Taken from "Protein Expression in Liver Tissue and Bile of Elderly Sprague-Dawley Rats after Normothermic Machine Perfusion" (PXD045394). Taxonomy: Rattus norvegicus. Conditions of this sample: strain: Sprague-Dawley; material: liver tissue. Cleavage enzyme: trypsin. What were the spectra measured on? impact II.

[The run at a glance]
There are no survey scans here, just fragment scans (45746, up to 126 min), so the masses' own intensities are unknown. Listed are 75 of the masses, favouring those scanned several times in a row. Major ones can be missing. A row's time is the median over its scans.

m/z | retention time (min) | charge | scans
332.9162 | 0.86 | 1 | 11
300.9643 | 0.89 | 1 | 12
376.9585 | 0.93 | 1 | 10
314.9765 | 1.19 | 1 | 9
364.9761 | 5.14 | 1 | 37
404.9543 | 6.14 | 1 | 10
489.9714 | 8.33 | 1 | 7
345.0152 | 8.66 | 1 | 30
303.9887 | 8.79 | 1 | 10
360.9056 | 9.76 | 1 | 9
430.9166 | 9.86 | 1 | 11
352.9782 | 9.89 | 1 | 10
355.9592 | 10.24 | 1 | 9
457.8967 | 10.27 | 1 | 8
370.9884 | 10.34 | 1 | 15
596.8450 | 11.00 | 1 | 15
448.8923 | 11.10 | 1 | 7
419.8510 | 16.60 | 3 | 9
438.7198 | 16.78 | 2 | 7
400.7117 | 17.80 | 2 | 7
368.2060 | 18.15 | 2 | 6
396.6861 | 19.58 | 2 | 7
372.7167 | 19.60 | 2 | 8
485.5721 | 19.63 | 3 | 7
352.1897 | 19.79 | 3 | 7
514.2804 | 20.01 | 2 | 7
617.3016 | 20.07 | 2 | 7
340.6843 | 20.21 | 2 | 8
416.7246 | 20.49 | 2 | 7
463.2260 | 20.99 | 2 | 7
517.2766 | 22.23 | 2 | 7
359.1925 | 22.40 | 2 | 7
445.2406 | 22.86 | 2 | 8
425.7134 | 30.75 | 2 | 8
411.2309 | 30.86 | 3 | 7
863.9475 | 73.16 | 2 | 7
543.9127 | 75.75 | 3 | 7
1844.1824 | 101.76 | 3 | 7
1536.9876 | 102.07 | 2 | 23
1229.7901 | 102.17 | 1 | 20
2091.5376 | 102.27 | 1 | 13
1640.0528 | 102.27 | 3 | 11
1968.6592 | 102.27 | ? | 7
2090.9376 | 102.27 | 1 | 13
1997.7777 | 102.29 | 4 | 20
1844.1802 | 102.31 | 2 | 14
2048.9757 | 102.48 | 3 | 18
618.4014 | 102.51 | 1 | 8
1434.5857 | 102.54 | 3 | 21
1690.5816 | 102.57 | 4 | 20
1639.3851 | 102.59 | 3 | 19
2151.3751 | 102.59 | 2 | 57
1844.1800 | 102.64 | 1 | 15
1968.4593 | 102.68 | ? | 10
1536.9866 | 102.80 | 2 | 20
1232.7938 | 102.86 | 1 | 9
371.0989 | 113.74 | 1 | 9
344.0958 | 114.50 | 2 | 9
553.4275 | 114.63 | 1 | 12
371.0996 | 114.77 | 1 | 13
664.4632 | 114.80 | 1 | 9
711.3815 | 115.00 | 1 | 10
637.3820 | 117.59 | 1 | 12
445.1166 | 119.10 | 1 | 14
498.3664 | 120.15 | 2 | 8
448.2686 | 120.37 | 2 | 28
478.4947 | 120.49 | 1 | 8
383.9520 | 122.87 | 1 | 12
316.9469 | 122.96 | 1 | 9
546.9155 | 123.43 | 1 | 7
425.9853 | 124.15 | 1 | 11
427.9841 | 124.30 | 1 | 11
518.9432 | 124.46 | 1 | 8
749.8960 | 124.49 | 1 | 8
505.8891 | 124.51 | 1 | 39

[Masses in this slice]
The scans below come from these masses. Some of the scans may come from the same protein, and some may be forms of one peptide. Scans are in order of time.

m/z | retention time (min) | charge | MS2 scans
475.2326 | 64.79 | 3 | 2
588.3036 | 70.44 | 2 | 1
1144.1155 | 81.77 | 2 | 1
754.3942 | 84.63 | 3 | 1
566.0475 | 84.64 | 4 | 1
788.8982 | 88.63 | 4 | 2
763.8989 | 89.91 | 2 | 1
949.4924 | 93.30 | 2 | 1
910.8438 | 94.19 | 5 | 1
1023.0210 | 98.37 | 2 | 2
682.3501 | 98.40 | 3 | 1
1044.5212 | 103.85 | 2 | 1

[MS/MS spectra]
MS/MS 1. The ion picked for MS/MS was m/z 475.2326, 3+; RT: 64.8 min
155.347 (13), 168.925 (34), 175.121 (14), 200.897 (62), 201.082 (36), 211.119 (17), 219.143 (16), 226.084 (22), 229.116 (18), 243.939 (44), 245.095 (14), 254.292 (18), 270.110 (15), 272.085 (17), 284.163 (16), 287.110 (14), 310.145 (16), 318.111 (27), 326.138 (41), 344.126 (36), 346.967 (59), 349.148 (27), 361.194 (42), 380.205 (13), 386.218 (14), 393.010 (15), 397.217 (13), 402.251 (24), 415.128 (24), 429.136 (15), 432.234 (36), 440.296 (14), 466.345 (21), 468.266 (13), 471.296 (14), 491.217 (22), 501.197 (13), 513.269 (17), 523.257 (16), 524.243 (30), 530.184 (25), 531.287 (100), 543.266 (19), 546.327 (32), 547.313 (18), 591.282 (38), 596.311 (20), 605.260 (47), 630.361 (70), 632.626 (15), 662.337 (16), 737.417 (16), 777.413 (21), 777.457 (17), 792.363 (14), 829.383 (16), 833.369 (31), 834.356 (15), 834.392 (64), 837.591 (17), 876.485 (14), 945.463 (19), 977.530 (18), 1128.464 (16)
What each peak is:
y4: 531.287
y5: 630.361
b3: 318.111
b5-H2O: 530.184
y3: 402.251
y6: 777.413
y8: 977.530
y4-H2O: 513.269
b4-H2O: 429.136
y7: 876.485
y1: 175.121
y6-H2O^2+: 380.205
Best candidate: GEMETVFVENLR
Est. probability: 0.99
Protein: Putative hydroxypyruvate isomerase (Hyi, F1LZJ4)

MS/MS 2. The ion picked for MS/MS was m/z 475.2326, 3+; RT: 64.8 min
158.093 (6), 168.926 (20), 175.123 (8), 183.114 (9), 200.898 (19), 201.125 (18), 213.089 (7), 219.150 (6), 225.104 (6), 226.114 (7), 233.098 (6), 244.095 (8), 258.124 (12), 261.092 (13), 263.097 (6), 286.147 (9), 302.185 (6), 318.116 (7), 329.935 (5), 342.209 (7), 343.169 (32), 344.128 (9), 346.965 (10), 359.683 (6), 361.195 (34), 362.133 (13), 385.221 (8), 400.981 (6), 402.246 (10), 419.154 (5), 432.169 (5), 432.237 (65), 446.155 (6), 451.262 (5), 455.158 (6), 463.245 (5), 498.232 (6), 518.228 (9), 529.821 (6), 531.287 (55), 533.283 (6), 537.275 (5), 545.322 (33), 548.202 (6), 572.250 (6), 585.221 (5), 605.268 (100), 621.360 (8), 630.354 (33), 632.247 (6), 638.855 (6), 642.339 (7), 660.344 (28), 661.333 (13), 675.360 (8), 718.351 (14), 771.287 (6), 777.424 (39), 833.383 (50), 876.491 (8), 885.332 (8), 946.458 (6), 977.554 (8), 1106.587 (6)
Same precursor as scan 1 and at about the same time. The peaks in common include scan 1's b3, y3, y4, y5, y6 and y7.
What each peak is:
y4: 531.287
y6: 777.424
y5: 630.354
y3: 402.246
y7: 876.491
y8: 977.554
y3-NH3: 385.221
b3: 318.116
b5: 548.202
y1-NH3: 158.093
y9: 1106.587
Best candidate: GEMETVFVENLR
Est. probability: 0.99
Protein: Putative hydroxypyruvate isomerase (Hyi, F1LZJ4)

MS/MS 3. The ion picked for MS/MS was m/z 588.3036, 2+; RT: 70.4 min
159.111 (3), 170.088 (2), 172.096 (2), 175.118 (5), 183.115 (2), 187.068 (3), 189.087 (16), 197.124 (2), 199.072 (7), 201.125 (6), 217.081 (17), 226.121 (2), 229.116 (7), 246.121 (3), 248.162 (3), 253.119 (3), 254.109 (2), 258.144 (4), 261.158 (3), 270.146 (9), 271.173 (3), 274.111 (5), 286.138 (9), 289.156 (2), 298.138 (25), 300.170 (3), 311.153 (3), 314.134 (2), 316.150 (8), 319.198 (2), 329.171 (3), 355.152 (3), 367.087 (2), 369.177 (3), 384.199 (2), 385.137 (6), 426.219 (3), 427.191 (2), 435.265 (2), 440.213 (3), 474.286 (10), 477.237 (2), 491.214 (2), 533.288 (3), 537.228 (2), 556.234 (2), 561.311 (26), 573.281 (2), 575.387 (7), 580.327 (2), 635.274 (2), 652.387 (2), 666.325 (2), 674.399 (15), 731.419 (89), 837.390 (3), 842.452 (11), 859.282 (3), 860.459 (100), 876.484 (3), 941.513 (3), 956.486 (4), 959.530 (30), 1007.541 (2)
What each peak is:
y7: 860.459
y6: 731.419
y8: 959.530
y4: 561.311
b3-H2O: 298.138
b2: 217.081
a2: 189.087
y5: 674.399
y7-H2O: 842.452
y3: 474.286
int VEG: 286.138
b3: 316.150
int VE: 229.116
b2-H2O: 199.072
y1: 175.118
int GLS: 258.144
y2-NH3: 271.173
int WL: 300.170
y8-H2O: 941.513
Best candidate: DTVEGLSWLR
Est. probability: 0.99
Protein: Putative hydroxypyruvate isomerase (Hyi, F1LZJ4)

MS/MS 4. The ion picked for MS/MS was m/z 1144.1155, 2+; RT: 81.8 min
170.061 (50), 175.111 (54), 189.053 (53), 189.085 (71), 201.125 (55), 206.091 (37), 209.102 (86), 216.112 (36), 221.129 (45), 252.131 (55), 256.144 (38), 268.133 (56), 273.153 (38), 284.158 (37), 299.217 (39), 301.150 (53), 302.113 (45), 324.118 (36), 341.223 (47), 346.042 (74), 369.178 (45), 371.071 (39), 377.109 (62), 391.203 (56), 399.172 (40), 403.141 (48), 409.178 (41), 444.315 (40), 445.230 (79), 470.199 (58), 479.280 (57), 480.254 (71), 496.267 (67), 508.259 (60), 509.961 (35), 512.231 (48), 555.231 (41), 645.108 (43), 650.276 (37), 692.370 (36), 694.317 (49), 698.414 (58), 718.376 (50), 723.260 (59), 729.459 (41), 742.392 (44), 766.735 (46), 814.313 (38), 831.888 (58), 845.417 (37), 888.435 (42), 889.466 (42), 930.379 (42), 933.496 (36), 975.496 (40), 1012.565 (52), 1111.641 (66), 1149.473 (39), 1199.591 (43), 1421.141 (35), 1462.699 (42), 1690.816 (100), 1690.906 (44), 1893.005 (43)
What each peak is:
b2: 209.102
a5: 480.254
y10: 1111.641
b5: 508.259
y9: 1012.565
b4: 409.178
b7: 692.370
Best candidate: HAAEVLAQENLVGLLEPINTR
Est. probability: 0.90
Protein: Putative hydroxypyruvate isomerase (Hyi, F1LZJ4)

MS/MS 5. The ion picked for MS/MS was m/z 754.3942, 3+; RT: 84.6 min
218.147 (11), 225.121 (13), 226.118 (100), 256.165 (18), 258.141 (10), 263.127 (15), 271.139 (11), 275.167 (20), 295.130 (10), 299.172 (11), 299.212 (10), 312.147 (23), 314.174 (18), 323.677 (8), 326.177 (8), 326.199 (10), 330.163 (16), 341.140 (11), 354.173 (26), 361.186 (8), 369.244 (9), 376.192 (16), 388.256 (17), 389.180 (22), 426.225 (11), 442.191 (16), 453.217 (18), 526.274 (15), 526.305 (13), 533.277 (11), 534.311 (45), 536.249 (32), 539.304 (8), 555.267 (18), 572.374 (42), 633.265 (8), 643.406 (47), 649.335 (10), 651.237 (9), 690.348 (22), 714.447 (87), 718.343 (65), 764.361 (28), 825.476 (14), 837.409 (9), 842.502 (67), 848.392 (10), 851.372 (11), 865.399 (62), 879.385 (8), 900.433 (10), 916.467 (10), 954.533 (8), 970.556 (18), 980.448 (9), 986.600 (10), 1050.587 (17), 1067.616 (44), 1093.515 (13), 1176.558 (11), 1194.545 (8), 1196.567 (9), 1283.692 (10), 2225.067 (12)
What each peak is:
int PQ: 226.118
y7: 714.447
y8: 842.502
b6: 718.343
b7: 865.399
y6: 643.406
y10^2+: 534.311
y10: 1067.616
y5: 572.374
int PQYF: 536.249
int PQYFLD: 764.361
int PQQ: 354.173
b3-H2O: 312.147
int PQY: 389.180
y2: 275.167
int AAI: 256.165
y9: 970.556
b5: 555.267
y10-NH3: 1050.587
y3: 388.256
b3: 330.163
int TDPQ: 442.191
y8-NH3: 825.476
b9: 1093.515
b10-H2O: 1176.558
int QAA: 271.139
b7-NH3: 848.392
y2-NH3: 258.141
y12: 1283.692
a7: 837.409
int AAIL: 369.244
b10: 1194.545
Best candidate: ITDPQYFLDTPQQAAAILQK
Est. probability: 0.99
Protein: Putative hydroxypyruvate isomerase (Hyi, F1LZJ4)

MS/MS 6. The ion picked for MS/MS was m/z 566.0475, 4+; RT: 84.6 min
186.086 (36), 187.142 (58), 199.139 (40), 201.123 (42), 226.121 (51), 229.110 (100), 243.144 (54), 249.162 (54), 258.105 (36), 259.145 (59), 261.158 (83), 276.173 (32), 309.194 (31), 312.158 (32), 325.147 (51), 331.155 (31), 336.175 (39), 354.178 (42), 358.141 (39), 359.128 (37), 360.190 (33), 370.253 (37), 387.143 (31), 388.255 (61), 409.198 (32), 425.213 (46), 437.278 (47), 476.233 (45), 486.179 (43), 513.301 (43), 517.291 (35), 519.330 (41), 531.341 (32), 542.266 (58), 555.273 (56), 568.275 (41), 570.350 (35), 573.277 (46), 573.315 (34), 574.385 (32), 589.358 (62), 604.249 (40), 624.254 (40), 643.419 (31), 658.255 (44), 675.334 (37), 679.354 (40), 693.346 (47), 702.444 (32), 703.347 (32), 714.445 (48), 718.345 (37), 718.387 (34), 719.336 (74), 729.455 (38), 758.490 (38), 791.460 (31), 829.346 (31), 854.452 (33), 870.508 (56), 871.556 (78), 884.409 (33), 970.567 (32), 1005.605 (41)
Same neutral mass as scan 5, at another charge and at about the same time. Shared peaks include scan 5's b5, b6, y3, y6, y7 and y9.
What each peak is:
y3: 388.255
a2: 187.142
b5: 555.273
y7: 714.445
b6: 718.345
b3-H2O: 312.158
y9: 970.567
y6: 643.419
Best candidate: ITDPQYFLDTPQQAAAILQK
Est. probability: 0.90
Protein: Putative hydroxypyruvate isomerase (Hyi, F1LZJ4)

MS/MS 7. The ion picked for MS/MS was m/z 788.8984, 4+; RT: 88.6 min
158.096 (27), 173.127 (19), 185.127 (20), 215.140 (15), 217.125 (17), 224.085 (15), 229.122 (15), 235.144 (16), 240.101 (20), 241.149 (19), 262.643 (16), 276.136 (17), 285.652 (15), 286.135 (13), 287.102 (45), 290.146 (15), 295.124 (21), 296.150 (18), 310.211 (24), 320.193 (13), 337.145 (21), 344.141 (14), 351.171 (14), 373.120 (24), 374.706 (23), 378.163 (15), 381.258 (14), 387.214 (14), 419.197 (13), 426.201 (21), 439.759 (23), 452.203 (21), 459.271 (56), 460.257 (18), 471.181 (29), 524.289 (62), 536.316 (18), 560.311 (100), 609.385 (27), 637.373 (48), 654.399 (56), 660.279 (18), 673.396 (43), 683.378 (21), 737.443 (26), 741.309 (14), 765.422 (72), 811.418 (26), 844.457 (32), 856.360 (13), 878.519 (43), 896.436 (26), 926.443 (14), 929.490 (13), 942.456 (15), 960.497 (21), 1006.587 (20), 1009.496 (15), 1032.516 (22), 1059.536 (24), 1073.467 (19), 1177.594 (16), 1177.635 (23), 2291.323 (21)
What each peak is:
y5: 560.311
b7: 765.422
b5: 524.289
y4: 459.271
b6: 637.373
b8: 878.519
y6: 673.396
y8: 844.457
b7-NH3^2+: 374.706
b8^2+: 439.759
b12^2+: 683.378
int HWQ: 452.203
b9: 1006.587
y9-NH3: 942.456
Best candidate: VGRPNLQLQMDIFHWQVMDGNLTGNIR
Est. probability: 0.90
Protein: Putative hydroxypyruvate isomerase (Hyi, F1LZJ4)

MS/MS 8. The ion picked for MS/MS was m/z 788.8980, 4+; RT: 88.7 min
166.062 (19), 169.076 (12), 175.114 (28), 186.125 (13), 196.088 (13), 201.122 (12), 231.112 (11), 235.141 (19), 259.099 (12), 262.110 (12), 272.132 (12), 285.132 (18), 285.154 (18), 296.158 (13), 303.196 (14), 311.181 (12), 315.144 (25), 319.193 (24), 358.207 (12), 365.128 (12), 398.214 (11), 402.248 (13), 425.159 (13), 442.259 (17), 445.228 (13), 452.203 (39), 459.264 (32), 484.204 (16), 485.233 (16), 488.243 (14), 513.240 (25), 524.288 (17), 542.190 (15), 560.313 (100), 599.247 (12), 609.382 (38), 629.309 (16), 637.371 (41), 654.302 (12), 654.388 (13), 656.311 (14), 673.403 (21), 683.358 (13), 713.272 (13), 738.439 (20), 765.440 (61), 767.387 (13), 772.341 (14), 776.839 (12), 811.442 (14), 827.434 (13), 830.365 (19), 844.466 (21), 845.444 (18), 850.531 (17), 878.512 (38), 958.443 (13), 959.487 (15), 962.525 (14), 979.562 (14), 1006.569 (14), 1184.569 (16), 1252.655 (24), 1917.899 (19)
Same precursor as scan 7 and at about the same time. Shared peaks include scan 7's b5, b6, b8, b9, y4, y5, y6 and y8.
What each peak is:
y5: 560.313
b7: 765.440
b6: 637.371
int HWQ: 452.203
b8: 878.512
a6: 609.382
y4: 459.264
b11: 1252.655
b6^2+: 319.193
y6: 673.403
y8: 844.466
int GNL: 285.154
b5: 524.288
y9: 959.487
b9: 1006.569
b12^2+: 683.358
y3: 402.248
y8-NH3: 827.434
int GRP: 311.181
Best candidate: VGRPNLQLQMDIFHWQVMDGNLTGNIR
Est. probability: 0.99
Protein: Putative hydroxypyruvate isomerase (Hyi, F1LZJ4)

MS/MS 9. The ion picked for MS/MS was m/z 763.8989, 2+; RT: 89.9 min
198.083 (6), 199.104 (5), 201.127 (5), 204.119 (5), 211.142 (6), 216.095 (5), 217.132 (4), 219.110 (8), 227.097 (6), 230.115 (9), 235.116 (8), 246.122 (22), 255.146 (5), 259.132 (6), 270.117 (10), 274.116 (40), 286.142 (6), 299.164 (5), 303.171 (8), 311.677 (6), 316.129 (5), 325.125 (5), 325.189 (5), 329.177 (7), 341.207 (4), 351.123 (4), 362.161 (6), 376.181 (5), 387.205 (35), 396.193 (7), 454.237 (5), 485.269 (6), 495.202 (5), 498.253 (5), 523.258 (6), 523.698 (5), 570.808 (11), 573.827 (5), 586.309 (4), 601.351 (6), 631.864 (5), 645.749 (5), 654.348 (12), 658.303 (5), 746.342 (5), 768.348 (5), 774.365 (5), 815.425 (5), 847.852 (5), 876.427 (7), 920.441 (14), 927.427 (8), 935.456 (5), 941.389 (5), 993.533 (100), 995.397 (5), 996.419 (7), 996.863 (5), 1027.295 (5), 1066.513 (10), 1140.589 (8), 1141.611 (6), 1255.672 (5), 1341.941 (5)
What each peak is:
y9: 993.533
b2: 274.116
b3: 387.205
a2: 246.122
y6: 654.348
y10^2+: 570.808
y10: 1140.589
int LP: 211.142
Best candidate: SWLFPELPGVPER
Est. probability: 0.35
Protein: Putative hydroxypyruvate isomerase (Hyi, F1LZJ4), if the peptide is right

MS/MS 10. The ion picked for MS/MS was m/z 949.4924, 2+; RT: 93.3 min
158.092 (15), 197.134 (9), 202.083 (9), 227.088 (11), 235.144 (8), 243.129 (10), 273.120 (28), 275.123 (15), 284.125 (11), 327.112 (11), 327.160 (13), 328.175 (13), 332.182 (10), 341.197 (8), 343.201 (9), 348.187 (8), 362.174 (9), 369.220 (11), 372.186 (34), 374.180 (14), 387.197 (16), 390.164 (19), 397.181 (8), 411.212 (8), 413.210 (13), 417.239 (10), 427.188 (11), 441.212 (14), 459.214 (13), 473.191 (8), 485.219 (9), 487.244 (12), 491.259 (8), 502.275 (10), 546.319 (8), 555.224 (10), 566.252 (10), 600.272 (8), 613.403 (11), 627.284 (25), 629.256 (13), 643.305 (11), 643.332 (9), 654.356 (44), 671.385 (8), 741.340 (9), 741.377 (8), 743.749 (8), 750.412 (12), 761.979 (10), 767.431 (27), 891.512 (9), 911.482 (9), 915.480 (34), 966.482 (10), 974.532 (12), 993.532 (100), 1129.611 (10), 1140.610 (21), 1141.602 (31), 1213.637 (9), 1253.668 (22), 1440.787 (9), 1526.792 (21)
What each peak is:
y9: 993.532
y6: 654.356
b4: 372.186
b3: 273.120
y7: 767.431
b6-H2O: 627.284
y11: 1253.668
y10: 1140.610
y13: 1526.792
y1-NH3: 158.092
b5-H2O: 441.212
b5: 459.214
y7-NH3: 750.412
Best candidate: SANVSWLFPELPGVPER
Est. probability: 0.99
Protein: Putative hydroxypyruvate isomerase (Hyi, F1LZJ4)

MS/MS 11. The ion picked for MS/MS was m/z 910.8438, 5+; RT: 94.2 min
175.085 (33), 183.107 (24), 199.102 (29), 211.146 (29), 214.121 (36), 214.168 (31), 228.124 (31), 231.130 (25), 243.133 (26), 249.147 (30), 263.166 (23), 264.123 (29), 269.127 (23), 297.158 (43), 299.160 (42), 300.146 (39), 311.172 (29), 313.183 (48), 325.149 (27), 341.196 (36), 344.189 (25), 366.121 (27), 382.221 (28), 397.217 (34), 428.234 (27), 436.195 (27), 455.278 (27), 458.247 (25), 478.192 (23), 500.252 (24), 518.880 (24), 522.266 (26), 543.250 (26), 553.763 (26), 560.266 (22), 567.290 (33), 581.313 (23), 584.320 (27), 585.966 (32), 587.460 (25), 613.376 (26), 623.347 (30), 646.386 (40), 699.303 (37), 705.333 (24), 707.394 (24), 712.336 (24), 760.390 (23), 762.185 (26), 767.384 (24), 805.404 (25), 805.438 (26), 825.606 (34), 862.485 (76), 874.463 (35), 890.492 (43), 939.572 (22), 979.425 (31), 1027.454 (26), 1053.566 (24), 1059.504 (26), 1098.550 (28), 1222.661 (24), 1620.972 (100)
What each peak is: none
Best candidate: no peptide assigned

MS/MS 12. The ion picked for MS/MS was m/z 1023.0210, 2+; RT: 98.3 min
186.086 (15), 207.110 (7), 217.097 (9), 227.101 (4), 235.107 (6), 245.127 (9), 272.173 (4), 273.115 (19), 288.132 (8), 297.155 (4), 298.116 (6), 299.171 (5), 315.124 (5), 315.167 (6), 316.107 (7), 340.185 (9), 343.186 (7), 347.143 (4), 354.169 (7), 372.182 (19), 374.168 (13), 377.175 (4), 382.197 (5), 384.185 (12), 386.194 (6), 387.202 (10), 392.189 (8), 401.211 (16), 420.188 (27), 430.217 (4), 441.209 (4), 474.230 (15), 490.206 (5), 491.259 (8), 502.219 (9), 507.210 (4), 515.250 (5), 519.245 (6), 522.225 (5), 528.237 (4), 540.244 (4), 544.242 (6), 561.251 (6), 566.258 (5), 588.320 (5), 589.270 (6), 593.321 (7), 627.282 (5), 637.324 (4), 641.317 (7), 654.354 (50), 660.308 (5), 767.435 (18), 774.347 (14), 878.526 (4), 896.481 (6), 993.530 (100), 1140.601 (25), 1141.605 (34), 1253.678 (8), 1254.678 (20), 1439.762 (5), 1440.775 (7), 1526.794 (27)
Relative to scan 10, this peptide measures about 147.06 Da heavier. Recurring here: scan 10's y6, y7, y9, y10, y11 and y13. Moved by the same mass: scan 10's b3 to 420.188 (b4 here).
What each peak is:
y9: 993.530
y6: 654.354
y10 iso1: 1141.605
y13: 1526.794
b4: 420.188
y10: 1140.601
y7: 767.435
y3: 401.211
int AN: 186.086
b7-H2O: 774.347
int FPE: 374.168
y3-NH3: 384.185
int SWL: 387.202
int PEL: 340.185
b2-H2O: 217.097
int FP: 245.127
b3-H2O: 288.132
a4: 392.189
y11: 1253.678
y12 iso1: 1440.775
a2: 207.110
b2: 235.107
y8: 896.481
y12: 1439.762
int PE: 227.101
y6-NH3: 637.324
Best candidate: FSANVSWLFPELPGVPER
Est. probability: 0.99
Protein: Putative hydroxypyruvate isomerase (Hyi, F1LZJ4)

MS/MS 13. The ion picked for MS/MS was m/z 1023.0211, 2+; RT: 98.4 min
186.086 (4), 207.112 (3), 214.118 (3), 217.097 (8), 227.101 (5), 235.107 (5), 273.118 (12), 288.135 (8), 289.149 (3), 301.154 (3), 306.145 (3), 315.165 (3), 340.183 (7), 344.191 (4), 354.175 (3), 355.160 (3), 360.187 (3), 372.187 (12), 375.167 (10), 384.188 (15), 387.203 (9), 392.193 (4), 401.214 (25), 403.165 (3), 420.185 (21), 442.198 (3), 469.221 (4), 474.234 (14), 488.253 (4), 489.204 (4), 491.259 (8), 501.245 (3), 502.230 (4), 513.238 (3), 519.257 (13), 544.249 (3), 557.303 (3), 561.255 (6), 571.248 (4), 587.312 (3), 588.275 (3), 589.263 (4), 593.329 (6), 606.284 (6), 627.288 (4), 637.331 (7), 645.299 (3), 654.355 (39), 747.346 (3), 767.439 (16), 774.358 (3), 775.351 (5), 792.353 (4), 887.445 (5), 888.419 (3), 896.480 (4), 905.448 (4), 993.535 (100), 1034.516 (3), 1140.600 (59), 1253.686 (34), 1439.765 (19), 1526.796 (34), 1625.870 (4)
Same precursor as scan 12 and at about the same time. Shared peaks include scan 12's y6, y7, y8, y9, y10, y11, y12 and y13.
What each peak is:
y9: 993.535
y10: 1140.600
y6: 654.355
y13: 1526.796
y11: 1253.686
y3: 401.214
b4: 420.185
y12: 1439.765
y7: 767.439
y3-NH3: 384.188
b5: 519.257
int SAN: 273.118
int SANV: 372.187
int SWL: 387.203
a5: 491.259
b2-H2O: 217.097
b3-H2O: 288.135
int PEL: 340.183
y6-NH3: 637.331
b6: 606.284
int PELPGV: 593.329
b8-H2O: 887.445
b2: 235.107
int PE: 227.101
y8: 896.480
a4: 392.193
int AN: 186.086
b5-NH3: 502.230
y14: 1625.870
b8: 905.448
b6-NH3: 589.263
int NV: 214.118
b6-H2O: 588.275
a2: 207.112
b4-NH3: 403.165
b3: 306.145
b5-H2O: 501.245
y5: 557.303
b7-H2O: 774.358
b8-NH3: 888.419
b9-H2O: 1034.516
Best candidate: FSANVSWLFPELPGVPER
Est. probability: 0.99
Protein: Putative hydroxypyruvate isomerase (Hyi, F1LZJ4)

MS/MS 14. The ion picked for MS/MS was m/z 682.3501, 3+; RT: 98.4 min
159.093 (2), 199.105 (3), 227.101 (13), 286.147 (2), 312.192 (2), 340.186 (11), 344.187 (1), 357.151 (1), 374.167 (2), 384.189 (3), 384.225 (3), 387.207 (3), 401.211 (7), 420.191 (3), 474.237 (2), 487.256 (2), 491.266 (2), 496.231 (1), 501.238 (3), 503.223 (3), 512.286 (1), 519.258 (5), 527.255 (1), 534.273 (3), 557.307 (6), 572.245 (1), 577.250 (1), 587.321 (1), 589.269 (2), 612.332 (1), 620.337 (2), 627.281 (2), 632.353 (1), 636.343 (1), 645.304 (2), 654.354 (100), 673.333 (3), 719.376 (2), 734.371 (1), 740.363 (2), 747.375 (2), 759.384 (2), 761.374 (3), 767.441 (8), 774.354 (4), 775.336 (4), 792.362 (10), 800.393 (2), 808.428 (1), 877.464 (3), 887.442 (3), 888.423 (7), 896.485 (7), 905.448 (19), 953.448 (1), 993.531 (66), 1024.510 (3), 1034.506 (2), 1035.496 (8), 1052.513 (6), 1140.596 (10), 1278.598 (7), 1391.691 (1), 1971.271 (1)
Same neutral mass as scan 13, in a different charge state and at about the same time. Recurring here: that scan's b8, y3, y5, y6, y7, y8, y9 and y10.
What each peak is:
y6: 654.354
y9: 993.531
b8: 905.448
int PE: 227.101
int PEL: 340.186
y10: 1140.596
b7: 792.362
b9-NH3: 1035.496
y7: 767.441
y8: 896.485
b11: 1278.598
b8-NH3: 888.423
y3: 401.211
b9: 1052.513
y5: 557.307
b5: 519.258
b7-H2O: 774.354
b7-NH3: 775.336
b5-H2O: 501.238
y7^2+: 384.225
y3-NH3: 384.189
int SWLF: 534.273
b4: 420.191
int PE-CO: 199.105
b8-H2O: 887.442
int LFPE: 487.256
b9-H2O: 1034.506
imm W: 159.093
b6-NH3: 589.269
int FPE: 374.167
y2-H2O: 286.147
b12: 1391.691
y6-H2O: 636.343
Best candidate: FSANVSWLFPELPGVPER
Est. probability: 0.99
Protein: Putative hydroxypyruvate isomerase (Hyi, F1LZJ4)

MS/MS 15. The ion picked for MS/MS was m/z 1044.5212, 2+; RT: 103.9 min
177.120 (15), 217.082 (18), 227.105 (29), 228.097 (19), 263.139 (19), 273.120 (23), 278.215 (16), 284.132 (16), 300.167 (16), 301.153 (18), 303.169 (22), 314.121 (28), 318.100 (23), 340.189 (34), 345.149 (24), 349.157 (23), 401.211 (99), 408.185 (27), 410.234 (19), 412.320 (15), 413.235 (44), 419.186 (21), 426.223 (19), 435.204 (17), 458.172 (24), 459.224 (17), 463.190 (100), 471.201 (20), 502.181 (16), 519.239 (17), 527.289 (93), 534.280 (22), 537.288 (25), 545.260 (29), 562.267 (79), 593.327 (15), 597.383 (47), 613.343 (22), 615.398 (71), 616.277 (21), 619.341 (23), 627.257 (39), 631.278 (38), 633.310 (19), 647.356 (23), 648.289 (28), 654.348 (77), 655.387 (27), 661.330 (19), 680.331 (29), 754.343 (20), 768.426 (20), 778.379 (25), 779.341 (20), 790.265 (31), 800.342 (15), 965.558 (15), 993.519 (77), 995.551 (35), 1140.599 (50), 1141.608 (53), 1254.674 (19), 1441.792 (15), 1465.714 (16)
What each peak is:
b4: 463.190
y3: 401.211
b5: 562.267
y9: 993.519
y6: 654.348
y10 iso1: 1141.608
y10: 1140.599
b6-H2O: 631.278
b3: 349.157
int PELPGV: 593.327
Best candidate: [Carbamyl]-FSANVSWLFPELPGVPER
Est. probability: 0.40
Protein: Putative hydroxypyruvate isomerase (Hyi, F1LZJ4), if the peptide is right

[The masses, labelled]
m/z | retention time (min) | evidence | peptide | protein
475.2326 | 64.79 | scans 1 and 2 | GEMETVFVENLR | Hyi
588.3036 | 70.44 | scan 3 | DTVEGLSWLR | Hyi
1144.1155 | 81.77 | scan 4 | HAAEVLAQENLVGLLEPINTR | Hyi
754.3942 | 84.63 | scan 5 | ITDPQYFLDTPQQAAAILQK | Hyi
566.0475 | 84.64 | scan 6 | ITDPQYFLDTPQQAAAILQK | Hyi
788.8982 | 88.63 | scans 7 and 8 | VGRPNLQLQMDIFHWQVMDGNLTGNIR | Hyi
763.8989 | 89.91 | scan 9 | SWLFPELPGVPER (only a guess) | Hyi, if the peptide is right
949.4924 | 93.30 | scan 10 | SANVSWLFPELPGVPER | Hyi
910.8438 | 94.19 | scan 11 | unknown | -
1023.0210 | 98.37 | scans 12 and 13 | FSANVSWLFPELPGVPER | Hyi
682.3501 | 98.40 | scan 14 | FSANVSWLFPELPGVPER | Hyi
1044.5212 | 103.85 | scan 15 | [Carbamyl]-FSANVSWLFPELPGVPER (only a guess) | Hyi, if the peptide is right

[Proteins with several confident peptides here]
- Scans 1, 2, 3, 4, 5, 6, 7, 8, 10, 12, 13 and 14: 7 peptides of Putative hydroxypyruvate isomerase (Hyi, F1LZJ4). These scans cover residues 6-23, 123-202 and 255-264 of its 277 residues. Scans 9 and 15 may belong here too.